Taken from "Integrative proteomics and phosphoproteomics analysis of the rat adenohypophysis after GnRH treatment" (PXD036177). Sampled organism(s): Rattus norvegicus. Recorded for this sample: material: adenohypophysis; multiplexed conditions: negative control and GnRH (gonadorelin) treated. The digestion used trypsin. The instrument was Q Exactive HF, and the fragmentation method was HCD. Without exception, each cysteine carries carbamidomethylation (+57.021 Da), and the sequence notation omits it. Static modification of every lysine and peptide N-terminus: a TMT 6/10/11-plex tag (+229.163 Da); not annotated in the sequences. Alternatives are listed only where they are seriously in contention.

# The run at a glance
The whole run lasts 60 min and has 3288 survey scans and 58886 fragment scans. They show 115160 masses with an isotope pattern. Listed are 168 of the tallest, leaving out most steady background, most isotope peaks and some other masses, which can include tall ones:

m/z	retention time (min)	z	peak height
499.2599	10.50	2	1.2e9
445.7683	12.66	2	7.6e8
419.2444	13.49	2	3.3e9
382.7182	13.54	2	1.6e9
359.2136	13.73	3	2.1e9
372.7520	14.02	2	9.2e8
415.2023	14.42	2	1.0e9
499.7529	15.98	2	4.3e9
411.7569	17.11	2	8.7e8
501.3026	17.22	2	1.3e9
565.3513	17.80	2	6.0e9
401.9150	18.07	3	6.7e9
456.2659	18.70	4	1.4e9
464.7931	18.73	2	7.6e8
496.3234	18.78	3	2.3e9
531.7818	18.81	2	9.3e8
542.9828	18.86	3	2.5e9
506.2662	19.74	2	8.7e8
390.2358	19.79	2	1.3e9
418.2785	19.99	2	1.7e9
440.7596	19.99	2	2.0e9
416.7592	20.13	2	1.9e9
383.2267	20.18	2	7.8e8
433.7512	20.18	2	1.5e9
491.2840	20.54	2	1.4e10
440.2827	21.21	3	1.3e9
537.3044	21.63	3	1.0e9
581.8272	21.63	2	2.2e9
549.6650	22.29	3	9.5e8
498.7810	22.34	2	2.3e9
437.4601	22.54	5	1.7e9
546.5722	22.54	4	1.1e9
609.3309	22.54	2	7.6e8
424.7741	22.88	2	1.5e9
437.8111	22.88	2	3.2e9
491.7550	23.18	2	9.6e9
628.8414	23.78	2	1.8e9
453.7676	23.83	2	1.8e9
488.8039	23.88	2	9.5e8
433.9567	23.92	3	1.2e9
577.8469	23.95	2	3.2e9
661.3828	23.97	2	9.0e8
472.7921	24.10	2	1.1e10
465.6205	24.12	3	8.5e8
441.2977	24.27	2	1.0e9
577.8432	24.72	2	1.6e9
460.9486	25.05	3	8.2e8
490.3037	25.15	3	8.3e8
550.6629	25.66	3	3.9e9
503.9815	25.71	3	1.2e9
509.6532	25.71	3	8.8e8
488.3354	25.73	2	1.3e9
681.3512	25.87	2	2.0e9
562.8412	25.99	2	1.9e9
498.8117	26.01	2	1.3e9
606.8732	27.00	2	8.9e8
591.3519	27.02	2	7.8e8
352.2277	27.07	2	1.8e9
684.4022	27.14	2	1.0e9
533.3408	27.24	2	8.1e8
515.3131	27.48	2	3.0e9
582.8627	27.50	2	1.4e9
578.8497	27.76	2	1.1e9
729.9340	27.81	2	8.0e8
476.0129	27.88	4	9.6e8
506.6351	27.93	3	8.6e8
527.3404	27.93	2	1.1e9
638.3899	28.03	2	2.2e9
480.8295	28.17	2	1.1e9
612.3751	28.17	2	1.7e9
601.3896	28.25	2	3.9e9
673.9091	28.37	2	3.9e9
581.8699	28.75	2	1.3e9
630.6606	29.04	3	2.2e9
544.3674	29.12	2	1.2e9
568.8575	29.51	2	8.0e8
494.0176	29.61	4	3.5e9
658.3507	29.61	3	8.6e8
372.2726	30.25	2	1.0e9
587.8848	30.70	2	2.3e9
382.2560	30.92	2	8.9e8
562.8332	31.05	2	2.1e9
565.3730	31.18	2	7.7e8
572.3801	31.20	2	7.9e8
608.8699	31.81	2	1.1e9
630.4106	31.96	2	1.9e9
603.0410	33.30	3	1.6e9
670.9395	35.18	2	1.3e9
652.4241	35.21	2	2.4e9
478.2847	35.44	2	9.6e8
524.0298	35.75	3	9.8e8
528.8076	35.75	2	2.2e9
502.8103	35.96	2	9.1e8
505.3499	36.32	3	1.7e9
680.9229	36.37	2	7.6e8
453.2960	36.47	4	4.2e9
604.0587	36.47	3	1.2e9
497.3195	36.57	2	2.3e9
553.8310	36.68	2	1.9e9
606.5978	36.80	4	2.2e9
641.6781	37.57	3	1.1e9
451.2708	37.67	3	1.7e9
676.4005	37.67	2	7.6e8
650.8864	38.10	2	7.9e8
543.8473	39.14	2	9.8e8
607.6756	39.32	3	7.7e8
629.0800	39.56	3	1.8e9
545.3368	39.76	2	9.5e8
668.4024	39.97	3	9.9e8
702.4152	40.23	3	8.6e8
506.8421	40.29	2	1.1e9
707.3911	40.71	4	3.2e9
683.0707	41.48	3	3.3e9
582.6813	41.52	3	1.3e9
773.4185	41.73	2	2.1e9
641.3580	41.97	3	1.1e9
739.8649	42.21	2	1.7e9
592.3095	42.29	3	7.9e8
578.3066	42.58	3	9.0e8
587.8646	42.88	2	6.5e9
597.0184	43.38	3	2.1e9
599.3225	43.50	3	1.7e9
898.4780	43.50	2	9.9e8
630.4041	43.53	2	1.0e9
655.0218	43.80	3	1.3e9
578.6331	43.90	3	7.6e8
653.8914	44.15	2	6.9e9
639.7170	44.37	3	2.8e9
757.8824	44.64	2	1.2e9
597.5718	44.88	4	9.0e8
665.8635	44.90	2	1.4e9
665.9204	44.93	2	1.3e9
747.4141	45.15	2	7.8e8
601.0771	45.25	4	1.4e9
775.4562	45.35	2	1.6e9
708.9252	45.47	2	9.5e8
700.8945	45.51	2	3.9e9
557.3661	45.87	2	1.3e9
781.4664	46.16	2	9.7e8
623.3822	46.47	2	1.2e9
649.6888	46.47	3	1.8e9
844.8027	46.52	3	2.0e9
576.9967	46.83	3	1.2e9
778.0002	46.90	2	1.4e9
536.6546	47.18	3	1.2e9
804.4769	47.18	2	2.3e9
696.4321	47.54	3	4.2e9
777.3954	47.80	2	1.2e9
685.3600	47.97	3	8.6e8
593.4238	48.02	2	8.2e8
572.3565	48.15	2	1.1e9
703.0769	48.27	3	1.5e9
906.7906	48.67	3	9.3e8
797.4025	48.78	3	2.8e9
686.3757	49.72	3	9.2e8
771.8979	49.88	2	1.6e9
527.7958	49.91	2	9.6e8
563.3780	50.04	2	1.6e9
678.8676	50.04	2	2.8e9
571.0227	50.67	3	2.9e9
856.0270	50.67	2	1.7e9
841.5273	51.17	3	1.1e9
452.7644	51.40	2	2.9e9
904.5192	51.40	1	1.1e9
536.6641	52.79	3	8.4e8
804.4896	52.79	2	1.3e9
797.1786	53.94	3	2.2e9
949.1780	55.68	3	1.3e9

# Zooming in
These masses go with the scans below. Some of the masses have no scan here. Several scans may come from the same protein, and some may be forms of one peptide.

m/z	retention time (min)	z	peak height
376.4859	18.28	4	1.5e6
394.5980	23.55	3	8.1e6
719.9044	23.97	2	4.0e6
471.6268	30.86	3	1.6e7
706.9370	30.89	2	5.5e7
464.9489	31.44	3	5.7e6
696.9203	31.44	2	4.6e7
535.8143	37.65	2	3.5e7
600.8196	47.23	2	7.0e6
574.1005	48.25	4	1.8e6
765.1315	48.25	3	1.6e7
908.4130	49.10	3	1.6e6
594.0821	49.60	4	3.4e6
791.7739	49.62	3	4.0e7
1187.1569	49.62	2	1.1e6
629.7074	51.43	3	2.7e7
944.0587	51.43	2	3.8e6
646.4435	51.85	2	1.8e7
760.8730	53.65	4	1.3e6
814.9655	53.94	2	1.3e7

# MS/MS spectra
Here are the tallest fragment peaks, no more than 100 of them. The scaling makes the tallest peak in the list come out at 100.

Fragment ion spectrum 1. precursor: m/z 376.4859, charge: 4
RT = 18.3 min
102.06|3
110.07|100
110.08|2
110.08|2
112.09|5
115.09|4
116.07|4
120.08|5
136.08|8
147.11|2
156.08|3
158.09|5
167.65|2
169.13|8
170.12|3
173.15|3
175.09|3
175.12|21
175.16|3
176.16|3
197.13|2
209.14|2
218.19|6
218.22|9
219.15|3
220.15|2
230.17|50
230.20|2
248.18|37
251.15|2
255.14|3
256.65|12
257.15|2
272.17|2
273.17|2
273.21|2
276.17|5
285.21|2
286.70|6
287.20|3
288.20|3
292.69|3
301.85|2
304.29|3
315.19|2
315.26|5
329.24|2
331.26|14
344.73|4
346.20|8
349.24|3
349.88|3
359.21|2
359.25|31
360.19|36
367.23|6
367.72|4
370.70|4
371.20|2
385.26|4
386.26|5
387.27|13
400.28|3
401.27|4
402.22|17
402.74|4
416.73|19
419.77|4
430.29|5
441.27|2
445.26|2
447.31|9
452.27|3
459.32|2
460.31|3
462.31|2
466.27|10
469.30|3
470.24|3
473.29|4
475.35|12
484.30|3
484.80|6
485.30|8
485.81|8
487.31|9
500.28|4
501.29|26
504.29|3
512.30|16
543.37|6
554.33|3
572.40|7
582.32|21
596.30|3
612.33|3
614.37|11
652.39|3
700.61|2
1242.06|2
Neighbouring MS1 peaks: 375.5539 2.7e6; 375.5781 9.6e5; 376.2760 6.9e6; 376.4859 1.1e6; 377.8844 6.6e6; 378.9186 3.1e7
Shortlist:
1) SAGHHLVPVK (prob. 0.95)
Protein: Xaa-Pro aminopeptidase 1 (Xpnpep1, O54975)
Identified fragments: {"110.07": "imm. H", "230.17": "whole tag", "286.70": "y3(2+)", "359.25": "y1-NH3", "360.19": "b5(2+)", "416.73": "b6(2+)", "445.26": "b3", "466.27": "b7(2+)", "475.35": "y2", "554.33": "a4", "572.40": "y3", "582.32": "b4"}

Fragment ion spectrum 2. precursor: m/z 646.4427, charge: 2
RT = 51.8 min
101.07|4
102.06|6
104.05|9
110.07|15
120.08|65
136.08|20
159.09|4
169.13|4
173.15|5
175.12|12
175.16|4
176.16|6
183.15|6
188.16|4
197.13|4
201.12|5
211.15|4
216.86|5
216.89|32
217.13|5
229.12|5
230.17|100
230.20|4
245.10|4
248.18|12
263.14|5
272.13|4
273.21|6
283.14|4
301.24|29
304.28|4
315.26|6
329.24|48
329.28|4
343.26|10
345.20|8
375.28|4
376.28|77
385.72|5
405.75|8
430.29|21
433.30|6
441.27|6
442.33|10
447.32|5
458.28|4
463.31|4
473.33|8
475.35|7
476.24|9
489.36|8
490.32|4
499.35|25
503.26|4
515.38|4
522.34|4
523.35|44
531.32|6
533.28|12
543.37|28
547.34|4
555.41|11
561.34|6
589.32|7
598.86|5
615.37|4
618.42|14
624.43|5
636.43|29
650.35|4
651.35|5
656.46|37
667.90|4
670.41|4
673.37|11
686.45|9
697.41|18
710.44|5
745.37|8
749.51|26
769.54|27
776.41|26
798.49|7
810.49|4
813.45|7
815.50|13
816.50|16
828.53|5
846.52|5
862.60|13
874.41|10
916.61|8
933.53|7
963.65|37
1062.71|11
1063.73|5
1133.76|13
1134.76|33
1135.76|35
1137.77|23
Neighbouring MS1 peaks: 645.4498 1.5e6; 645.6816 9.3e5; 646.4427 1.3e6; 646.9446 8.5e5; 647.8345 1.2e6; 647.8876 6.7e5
Shortlist:
1) VTLLLFK (prob. 0.50)
2) VTLIIFK (prob. 0.50)
The sequence fits with Ile and with Leu.
Protein: EKC/KEOPS complex subunit Tprkb (Tprkb, Q5PQR8)
Identified fragments (top candidate): {"120.08": "imm. F", "230.17": "whole tag", "301.24": "a1", "329.24": "b1", "376.28": "y1", "430.29": "b2", "523.35": "y2", "543.37": "b3", "636.43": "y3", "656.46": "b4", "749.51": "y4", "769.54": "b5", "862.60": "y5", "916.61": "b6", "963.65": "y6"}

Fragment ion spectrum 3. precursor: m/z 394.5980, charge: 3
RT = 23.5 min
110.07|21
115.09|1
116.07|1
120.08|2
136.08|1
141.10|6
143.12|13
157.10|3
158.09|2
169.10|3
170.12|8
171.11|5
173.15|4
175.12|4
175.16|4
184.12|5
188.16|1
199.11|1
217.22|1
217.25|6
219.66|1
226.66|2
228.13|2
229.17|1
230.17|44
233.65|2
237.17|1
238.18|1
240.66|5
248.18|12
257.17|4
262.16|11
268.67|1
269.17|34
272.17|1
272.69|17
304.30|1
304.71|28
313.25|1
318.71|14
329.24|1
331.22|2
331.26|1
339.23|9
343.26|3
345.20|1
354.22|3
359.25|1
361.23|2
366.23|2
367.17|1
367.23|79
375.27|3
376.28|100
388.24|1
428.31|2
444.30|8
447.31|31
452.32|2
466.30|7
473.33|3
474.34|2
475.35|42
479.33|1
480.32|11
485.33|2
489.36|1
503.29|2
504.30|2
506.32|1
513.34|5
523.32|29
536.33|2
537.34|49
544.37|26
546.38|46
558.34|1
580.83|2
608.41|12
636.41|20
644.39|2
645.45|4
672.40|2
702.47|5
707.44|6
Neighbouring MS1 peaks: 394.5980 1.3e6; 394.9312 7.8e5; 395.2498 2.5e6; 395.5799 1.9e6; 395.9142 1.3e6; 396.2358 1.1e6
Shortlist:
1) VHAIGVK (prob. 0.75)
Protein: Collagen type VI alpha 6 chain (Col6a6, D3ZL10), if the peptide is right
Identified fragments: {"110.07": "imm. H", "230.17": "whole tag", "233.65": "b2(2+)", "238.18": "y2(2+)", "269.17": "b3(2+)", "329.24": "b1", "354.22": "b5(2+)", "359.25": "y1-NH3", "376.28": "y1", "466.30": "b2", "475.35": "y2", "537.34": "b3", "645.45": "y4", "707.44": "b5"}

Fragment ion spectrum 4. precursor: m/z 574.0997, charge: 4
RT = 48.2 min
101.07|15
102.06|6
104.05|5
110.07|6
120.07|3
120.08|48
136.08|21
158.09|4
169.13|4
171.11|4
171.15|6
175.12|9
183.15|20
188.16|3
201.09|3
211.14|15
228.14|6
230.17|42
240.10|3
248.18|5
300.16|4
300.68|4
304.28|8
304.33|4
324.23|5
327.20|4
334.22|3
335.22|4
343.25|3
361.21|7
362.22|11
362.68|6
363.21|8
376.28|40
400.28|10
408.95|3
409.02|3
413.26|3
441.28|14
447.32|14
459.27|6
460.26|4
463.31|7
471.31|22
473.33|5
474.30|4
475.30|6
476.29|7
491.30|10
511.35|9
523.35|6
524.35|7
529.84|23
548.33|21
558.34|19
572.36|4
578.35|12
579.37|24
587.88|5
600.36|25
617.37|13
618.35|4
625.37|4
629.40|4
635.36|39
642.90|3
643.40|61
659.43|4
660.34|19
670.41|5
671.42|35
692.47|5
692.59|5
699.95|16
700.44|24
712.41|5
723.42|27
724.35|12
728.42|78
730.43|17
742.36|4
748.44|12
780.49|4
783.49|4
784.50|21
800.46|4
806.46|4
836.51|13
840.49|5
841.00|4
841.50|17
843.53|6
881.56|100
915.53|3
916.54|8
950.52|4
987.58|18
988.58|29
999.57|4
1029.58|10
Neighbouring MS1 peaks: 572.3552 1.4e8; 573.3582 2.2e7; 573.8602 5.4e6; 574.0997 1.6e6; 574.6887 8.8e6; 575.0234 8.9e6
Shortlist:
1) KVAETAVQLFISGDK (prob. 0.99)
Protein: Eukaryotic peptide chain release factor subunit 1 (Etf1, Q5U2Q7)
Identified fragments: {"101.07": "imm. Q", "102.06": "imm. E", "120.08": "imm. F", "230.17": "whole tag", "300.16": "int. VAE", "376.28": "y1", "491.30": "y2", "529.84": "b6(2+)", "548.33": "y3", "579.37": "b7(2+)", "635.36": "y4", "643.40": "b8(2+)", "699.95": "b9(2+)", "730.43": "y5-H2O", "748.44": "y5"}
Probably mixed in: AVAEQIPLLVQGVR, 3+, precursor 574.69. Ions: y1 175.12, b2 400.28, y4 459.27, b3 471.31, y5 558.34, b4 600.36, y6 671.42, b5 728.42, y7 784.50, b6 841.50, y8 881.56

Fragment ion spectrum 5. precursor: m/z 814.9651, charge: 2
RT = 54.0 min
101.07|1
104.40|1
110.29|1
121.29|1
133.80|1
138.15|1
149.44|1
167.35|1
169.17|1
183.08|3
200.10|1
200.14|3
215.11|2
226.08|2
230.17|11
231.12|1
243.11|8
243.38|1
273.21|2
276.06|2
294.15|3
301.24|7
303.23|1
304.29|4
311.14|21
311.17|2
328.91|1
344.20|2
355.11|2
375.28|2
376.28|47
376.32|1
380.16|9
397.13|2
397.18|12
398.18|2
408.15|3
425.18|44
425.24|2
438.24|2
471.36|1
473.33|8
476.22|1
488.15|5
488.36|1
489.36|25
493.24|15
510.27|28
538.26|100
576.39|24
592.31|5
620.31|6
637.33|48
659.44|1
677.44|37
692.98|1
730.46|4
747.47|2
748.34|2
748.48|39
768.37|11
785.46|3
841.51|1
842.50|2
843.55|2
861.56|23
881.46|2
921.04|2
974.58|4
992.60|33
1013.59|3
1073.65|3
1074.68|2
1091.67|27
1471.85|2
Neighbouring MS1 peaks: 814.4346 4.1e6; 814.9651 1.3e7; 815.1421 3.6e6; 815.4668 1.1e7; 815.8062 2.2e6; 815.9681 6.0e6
Shortlist:
1) FEMMLALTSK (prob. 0.80)
2) FEMMLATLSK (prob. 0.15)
The peaks leave doubt about the order of one residue pair.
Protein: Sperm-associated antigen 1 (Spag1, Q5U2X2), if the peptide is right
Identified fragments (top candidate): {"230.17": "whole tag", "376.28": "y1", "659.44": "y4-H2O", "677.44": "y4", "730.46": "y5-H2O", "748.48": "y5", "768.37": "b4", "843.55": "y6-H2O", "861.56": "y6", "881.46": "b5", "974.58": "y7-H2O", "992.60": "y7"}

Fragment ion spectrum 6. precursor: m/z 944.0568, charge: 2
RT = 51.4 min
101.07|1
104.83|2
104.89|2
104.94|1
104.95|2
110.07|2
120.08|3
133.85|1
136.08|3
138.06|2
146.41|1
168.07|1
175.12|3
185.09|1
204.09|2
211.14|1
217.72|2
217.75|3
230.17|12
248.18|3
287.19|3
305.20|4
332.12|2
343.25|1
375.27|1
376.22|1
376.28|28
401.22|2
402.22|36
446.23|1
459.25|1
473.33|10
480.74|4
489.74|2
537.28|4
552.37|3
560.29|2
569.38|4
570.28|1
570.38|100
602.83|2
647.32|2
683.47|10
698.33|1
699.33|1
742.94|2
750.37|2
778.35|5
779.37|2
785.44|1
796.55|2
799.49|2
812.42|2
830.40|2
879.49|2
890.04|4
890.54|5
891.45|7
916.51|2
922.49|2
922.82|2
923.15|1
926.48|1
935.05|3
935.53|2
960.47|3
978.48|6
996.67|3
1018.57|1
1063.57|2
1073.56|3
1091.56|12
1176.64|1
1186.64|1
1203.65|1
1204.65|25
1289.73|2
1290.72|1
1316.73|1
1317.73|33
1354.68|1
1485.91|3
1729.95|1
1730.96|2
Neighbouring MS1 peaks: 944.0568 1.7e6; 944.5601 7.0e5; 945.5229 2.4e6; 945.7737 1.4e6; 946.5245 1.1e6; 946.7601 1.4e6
Shortlist:
1) GN(+0.98)GTSMISLIIPPK (prob. 0.99)
Protein: Eukaryotic peptide chain release factor subunit 1 (Etf1, Q5U2Q7)
Identified fragments: {"211.14": "int. IP", "230.17": "whole tag", "287.19": "b1", "376.28": "y1", "402.22": "b2", "473.33": "y2", "552.37": "y3-H2O", "560.29": "b4", "570.38": "y3", "647.32": "b5", "683.47": "y4", "796.55": "y5", "891.45": "b7", "935.05": "p-H2O(2+)", "960.47": "b8-H2O", "978.48": "b8", "996.67": "y7", "1063.57": "a9", "1073.56": "b9-H2O", "1091.56": "b9", "1186.64": "b10-H2O", "1204.65": "b10", "1289.73": "a11", "1317.73": "b11", "1485.91": "y12"}

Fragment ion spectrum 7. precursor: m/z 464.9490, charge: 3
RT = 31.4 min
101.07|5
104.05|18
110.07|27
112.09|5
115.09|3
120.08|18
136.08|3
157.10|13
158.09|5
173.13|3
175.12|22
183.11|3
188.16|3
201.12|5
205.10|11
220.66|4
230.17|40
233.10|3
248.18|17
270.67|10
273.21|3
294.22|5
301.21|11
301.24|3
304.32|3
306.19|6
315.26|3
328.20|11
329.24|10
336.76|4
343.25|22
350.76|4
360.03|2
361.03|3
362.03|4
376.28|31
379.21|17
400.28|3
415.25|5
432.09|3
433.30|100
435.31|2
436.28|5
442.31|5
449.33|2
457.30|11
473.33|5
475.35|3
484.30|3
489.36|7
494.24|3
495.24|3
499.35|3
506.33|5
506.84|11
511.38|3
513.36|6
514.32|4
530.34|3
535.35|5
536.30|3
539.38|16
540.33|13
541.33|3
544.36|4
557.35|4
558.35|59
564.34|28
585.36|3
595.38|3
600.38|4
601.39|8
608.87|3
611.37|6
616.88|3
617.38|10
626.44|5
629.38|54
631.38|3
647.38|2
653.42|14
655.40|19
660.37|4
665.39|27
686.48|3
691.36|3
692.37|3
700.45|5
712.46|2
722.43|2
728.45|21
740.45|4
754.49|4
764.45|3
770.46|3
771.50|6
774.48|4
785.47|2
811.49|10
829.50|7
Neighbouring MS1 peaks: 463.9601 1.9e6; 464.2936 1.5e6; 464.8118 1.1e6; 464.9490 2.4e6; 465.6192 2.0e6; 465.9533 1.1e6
Shortlist:
1) VQTAVTMGK (prob. 0.99)
Protein: Chmp1b protein (Chmp1b, B4F787)
Identified fragments: {"101.07": "imm. Q", "104.05": "imm. M", "173.13": "int. VT-CO", "183.11": "int. VT-H2O", "201.12": "int. VT", "205.10": "int. TM-CO", "230.17": "whole tag", "233.10": "int. TM", "301.24": "a1", "329.24": "b1", "376.28": "y1", "433.30": "y2", "457.30": "b2", "540.33": "b3-H2O", "558.35": "b3", "564.34": "y3", "601.39": "a4", "611.37": "b4-H2O", "629.38": "b4", "647.38": "y4-H2O", "665.39": "y4", "700.45": "a5", "728.45": "b5", "764.45": "y5", "811.49": "b6-H2O", "829.50": "b6"}

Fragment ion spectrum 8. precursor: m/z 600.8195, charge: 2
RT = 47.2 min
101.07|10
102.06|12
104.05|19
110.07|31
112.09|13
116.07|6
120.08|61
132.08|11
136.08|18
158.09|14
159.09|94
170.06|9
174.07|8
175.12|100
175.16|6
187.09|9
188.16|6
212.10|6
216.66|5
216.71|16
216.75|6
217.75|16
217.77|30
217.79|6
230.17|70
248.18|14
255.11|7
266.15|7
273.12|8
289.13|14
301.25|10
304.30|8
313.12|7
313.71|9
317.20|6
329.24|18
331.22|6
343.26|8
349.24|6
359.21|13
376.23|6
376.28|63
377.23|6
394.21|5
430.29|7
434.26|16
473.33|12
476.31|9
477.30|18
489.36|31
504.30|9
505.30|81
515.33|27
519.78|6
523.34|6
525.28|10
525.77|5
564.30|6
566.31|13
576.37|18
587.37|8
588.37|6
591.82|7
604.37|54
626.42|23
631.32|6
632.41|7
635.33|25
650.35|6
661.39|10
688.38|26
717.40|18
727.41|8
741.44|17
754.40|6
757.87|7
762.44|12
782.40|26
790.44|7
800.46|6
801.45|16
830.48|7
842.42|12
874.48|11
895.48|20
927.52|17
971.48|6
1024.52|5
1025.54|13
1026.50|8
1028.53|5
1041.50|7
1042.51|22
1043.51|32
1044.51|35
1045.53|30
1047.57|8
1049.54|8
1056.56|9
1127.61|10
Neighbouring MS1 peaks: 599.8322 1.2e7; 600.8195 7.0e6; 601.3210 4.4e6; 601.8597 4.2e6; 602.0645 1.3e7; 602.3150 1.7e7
Shortlist:
1) EFEFLMR (prob. 0.90)
Protein: Forkhead box protein K1 (Foxk1, D3ZU55)
Identified fragments: {"102.06": "imm. E", "104.05": "imm. M", "112.09": "imm. R-NH3", "120.08": "imm. F", "158.09": "y1-NH3", "175.12": "y1", "230.17": "whole tag", "289.13": "y2-NH3", "331.22": "a1", "359.21": "b1", "566.31": "y4", "591.82": "p-H2O(2+)", "635.33": "b3", "754.40": "a4", "782.40": "b4", "842.42": "y6", "895.48": "b5", "1026.50": "b6"}

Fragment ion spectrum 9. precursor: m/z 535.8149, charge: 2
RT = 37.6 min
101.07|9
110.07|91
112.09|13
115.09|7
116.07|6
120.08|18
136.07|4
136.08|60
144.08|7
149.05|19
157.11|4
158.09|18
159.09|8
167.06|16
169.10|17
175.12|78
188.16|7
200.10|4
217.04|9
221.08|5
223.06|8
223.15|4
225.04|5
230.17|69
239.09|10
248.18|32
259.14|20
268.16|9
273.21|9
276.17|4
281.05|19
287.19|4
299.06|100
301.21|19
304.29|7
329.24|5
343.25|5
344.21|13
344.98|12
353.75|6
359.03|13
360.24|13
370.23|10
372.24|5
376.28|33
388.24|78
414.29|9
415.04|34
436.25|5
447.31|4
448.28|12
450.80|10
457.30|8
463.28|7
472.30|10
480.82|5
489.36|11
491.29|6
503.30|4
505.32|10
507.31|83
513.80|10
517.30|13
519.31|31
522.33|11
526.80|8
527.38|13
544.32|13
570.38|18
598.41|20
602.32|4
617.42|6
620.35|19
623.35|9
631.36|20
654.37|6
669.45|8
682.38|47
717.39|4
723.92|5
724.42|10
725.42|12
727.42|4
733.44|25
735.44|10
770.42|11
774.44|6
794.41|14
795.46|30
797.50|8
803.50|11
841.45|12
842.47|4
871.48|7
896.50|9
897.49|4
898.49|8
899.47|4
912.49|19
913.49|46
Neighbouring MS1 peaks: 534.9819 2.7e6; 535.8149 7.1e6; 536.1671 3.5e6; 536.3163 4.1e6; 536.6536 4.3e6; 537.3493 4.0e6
Shortlist:
1) AFAYLTR (prob. 0.99)
Protein: RCG25289 (Epm2aip1, A6I3J2)
Identified fragments: {"112.09": "imm. R-NH3", "120.08": "imm. F", "136.08": "imm. Y", "157.11": "y1-H2O", "158.09": "y1-NH3", "175.12": "y1", "230.17": "whole tag", "259.14": "y2-NH3", "273.21": "a1", "276.17": "y2", "301.21": "b1", "448.28": "b2", "519.31": "b3", "526.80": "p-H2O(2+)", "623.35": "y5", "682.38": "b4", "770.42": "y6", "795.46": "b5"}

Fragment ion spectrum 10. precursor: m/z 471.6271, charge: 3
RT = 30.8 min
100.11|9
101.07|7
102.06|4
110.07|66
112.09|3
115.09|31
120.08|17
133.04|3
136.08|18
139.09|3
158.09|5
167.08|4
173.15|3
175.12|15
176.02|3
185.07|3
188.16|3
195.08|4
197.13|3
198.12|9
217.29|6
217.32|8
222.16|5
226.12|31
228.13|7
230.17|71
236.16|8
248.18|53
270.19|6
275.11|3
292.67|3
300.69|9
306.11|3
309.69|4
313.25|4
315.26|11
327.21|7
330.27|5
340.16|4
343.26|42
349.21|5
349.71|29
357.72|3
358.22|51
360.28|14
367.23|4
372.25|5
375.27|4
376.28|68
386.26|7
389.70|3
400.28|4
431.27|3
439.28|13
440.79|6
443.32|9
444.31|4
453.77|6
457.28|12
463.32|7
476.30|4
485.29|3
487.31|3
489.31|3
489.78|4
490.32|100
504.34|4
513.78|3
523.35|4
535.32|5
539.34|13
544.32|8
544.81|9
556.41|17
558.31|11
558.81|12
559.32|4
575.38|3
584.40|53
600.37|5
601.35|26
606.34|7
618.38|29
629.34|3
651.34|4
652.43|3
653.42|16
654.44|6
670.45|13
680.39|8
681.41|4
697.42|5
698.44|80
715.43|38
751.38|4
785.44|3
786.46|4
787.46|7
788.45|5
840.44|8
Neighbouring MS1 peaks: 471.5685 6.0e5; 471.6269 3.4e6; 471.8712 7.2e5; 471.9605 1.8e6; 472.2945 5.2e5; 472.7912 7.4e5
Shortlist:
1) IQINPQNK (prob. 0.98)
Protein: Dolichyl-diphosphooligosaccharide--protein glycosyltransferase subunit DAD1 (Dad1, P61805)
Identified fragments: {"101.07": "imm. Q", "198.12": "int. PQ-CO", "226.12": "int. PQ", "228.13": "int. IN", "230.17": "whole tag", "309.69": "y3(2+)", "315.26": "a1", "340.16": "int. NPQ", "343.26": "b1", "349.71": "y4-NH3(2+)", "358.22": "y4(2+)", "376.28": "y1", "443.32": "a2", "490.32": "y2", "556.41": "a3", "584.40": "b3", "600.37": "y3-H2O", "601.35": "y3-NH3", "618.38": "y3", "670.45": "a4", "681.41": "b4-NH3", "697.42": "y4-H2O", "698.44": "b4", "715.43": "y4"}

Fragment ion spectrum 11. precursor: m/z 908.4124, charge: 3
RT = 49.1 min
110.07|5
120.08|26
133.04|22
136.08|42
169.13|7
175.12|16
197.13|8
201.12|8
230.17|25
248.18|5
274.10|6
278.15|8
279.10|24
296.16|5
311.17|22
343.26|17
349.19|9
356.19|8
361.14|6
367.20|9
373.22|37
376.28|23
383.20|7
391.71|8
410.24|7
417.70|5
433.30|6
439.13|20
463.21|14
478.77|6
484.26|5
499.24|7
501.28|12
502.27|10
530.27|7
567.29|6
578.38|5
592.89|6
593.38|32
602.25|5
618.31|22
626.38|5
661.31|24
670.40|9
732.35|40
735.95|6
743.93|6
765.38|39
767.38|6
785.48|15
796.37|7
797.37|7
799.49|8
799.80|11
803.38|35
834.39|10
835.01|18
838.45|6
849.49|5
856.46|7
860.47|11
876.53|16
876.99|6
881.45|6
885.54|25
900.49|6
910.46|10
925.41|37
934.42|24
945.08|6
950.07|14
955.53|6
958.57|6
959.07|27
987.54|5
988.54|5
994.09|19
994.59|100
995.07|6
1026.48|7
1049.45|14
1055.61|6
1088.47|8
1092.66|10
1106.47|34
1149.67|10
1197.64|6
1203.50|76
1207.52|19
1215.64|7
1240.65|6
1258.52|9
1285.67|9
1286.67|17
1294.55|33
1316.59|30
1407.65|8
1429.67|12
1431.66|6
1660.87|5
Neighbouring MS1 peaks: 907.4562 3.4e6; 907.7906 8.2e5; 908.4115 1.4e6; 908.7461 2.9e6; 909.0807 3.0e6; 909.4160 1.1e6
Shortlist:
1) ICDFCYDLLSTGDMAACQPTR (prob. 0.99)
Protein: Pleckstrin homology domain-containing family F member 2 (Plekhf2, B1WBV4)
Identified fragments: {"120.08": "imm. F", "133.04": "imm. C(cam)", "136.08": "imm. Y", "175.12": "y1", "201.12": "int. LS", "230.17": "whole tag", "274.10": "int. TGD", "279.10": "int. YD", "343.26": "b1", "356.19": "y3-NH3", "361.14": "int. STGD", "373.22": "y3", "439.13": "int. CYD", "501.28": "y4", "618.31": "b3", "661.31": "y5", "732.35": "y6", "765.38": "b4", "803.38": "y7", "925.41": "b5", "934.42": "y8", "1049.45": "y9", "1088.47": "b6", "1106.47": "y10", "1203.50": "b7", "1207.52": "y11", "1294.55": "y12", "1316.59": "b8", "1407.65": "y13", "1429.67": "b9"}

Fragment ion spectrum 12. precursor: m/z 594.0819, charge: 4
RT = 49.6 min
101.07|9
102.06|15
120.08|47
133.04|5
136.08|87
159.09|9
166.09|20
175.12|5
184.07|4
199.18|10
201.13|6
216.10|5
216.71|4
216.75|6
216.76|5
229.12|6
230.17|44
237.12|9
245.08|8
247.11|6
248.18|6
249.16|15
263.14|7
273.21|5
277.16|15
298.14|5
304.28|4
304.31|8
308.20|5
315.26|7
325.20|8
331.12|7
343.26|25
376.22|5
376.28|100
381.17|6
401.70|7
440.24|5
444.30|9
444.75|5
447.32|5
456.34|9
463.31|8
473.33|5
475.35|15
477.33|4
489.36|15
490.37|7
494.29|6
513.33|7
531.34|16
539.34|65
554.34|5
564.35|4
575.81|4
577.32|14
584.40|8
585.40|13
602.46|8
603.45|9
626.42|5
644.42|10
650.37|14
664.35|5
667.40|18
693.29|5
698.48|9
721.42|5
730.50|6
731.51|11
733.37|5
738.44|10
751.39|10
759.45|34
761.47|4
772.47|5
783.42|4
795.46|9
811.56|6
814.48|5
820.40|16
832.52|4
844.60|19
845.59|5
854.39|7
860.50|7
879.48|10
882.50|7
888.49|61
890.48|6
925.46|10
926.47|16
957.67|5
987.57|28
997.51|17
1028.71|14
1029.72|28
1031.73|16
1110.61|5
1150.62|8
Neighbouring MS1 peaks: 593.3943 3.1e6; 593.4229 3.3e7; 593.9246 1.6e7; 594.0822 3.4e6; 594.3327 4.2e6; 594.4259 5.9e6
Shortlist:
1) TLSLDEVYLIDSGAQYK (prob. 0.98)
Protein: Xaa-Pro aminopeptidase 1 (Xpnpep1, O54975)
Identified fragments: {"101.07": "imm. Q", "102.06": "imm. E", "136.08": "imm. Y", "201.13": "int. LS", "216.10": "int. SGA", "229.12": "int. LD", "230.17": "whole tag", "245.08": "int. DE", "249.16": "int. YL-CO", "263.14": "int. VY", "277.16": "int. YL", "331.12": "int. DSGA", "376.22": "int. VYL", "376.28": "y1", "444.30": "b2", "513.33": "b3-H2O", "531.34": "b3", "539.34": "y2", "644.42": "b4", "650.37": "y3-NH3", "667.40": "y3", "721.42": "y4-NH3", "738.44": "y4", "759.45": "b5", "795.46": "y5", "860.50": "a6", "882.50": "y6", "888.49": "b6", "987.57": "b7", "997.51": "y7", "1110.61": "y8", "1150.62": "b8"}

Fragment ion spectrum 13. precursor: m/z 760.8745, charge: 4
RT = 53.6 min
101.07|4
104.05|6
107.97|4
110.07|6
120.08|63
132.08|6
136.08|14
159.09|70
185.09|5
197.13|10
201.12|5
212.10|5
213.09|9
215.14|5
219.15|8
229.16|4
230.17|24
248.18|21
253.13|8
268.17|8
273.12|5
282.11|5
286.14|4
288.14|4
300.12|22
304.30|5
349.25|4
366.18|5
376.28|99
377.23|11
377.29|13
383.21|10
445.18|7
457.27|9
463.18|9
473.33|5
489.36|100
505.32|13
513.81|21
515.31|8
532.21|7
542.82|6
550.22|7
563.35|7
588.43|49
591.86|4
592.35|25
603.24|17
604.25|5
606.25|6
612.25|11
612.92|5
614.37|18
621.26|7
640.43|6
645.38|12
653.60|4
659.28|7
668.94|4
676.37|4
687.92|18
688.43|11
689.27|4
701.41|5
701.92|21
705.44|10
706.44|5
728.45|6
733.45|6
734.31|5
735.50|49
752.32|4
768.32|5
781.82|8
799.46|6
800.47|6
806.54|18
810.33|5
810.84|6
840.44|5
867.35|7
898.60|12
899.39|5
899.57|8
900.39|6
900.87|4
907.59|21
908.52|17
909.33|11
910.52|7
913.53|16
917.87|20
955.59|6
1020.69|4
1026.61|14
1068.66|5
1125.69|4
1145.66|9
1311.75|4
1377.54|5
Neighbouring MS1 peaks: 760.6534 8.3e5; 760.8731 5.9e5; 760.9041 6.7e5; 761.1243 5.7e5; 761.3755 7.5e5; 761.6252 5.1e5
Shortlist: unassigned

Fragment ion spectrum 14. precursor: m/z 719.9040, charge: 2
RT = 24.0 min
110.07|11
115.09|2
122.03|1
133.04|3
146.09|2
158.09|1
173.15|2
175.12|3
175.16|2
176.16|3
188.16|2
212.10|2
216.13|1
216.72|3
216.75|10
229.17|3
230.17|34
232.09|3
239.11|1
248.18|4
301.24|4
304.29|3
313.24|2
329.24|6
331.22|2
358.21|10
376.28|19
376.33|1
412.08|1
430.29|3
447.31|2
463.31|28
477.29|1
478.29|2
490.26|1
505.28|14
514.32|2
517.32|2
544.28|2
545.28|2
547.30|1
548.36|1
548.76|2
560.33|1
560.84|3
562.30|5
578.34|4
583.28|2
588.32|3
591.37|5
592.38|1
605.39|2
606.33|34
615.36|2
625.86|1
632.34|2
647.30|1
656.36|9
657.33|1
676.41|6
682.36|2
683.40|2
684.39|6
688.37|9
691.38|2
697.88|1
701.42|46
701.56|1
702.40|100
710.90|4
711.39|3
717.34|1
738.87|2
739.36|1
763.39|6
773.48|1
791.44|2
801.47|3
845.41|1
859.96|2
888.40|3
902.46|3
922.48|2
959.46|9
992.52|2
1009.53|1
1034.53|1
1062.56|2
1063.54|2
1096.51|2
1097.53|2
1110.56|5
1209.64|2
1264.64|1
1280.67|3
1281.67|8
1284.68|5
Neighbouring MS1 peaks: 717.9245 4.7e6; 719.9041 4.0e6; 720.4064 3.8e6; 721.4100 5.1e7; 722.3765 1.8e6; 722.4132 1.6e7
Shortlist:
1) VTSMDQTAK (prob. 0.90)
Protein: TEA domain transcription factor 1 (Tead1, A0A0G2K2N3)
Identified fragments: {"230.17": "whole tag", "301.24": "a1", "329.24": "b1", "376.28": "y1", "430.29": "b2", "447.31": "y2", "517.32": "b3", "548.36": "y3", "676.41": "y4", "710.90": "p-H2O(2+)", "711.39": "p-NH3(2+)", "763.39": "b5", "791.44": "y5", "922.48": "y6", "1009.53": "y7", "1063.54": "b8", "1110.56": "y8"}

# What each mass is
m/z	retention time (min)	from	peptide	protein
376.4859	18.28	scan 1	SAGHHLVPVK	Xpnpep1
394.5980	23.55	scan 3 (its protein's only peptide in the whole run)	VHAIGVK (uncertain)	Col6a6, if the peptide is right (rests on one peptide)
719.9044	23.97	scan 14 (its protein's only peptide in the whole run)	VTSMDQTAK	Tead1 (rests on one peptide)
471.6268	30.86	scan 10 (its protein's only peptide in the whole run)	IQINPQNK	Dad1 (rests on one peptide)
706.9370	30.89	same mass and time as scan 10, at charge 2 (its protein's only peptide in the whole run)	IQINPQNK	Dad1 (rests on one peptide)
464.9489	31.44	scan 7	VQTAVTMGK	Chmp1b
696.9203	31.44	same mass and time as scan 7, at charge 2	VQTAVTMGK	Chmp1b
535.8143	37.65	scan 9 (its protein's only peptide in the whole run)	AFAYLTR	Epm2aip1 (rests on one peptide)
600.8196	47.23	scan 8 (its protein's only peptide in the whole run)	EFEFLMR	Foxk1 (rests on one peptide)
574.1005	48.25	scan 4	KVAETAVQLFISGDK	Etf1
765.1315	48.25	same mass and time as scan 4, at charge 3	KVAETAVQLFISGDK	Etf1
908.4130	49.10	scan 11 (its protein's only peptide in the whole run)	ICDFCYDLLSTGDMAACQPTR	Plekhf2 (rests on one peptide)
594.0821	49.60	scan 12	TLSLDEVYLIDSGAQYK	Xpnpep1
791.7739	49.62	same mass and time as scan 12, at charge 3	TLSLDEVYLIDSGAQYK	Xpnpep1
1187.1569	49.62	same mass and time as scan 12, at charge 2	TLSLDEVYLIDSGAQYK	Xpnpep1
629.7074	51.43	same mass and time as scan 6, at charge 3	GN(+0.98)GTSMISLIIPPK	Etf1
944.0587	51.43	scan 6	GN(+0.98)GTSMISLIIPPK	Etf1
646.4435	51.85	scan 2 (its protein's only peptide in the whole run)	VTLLLFK (I or L uncertain)	Tprkb (rests on one peptide)
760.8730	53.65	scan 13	unlabelled	-
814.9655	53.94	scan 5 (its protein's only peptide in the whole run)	FEMMLALTSK (uncertain)	Spag1, if the peptide is right (rests on one peptide)

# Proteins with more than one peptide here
- Scans 1 and 12: 2 peptides of Xaa-Pro aminopeptidase 1 (Xpnpep1, O54975). These scans cover residues 138-147 and 405-421 of its 623 residues.
- Scans 4 and 6: 2 peptides of Eukaryotic peptide chain release factor subunit 1 (Etf1, Q5U2Q7). These scans cover residues 29-42 and 204-218 of its 437 residues.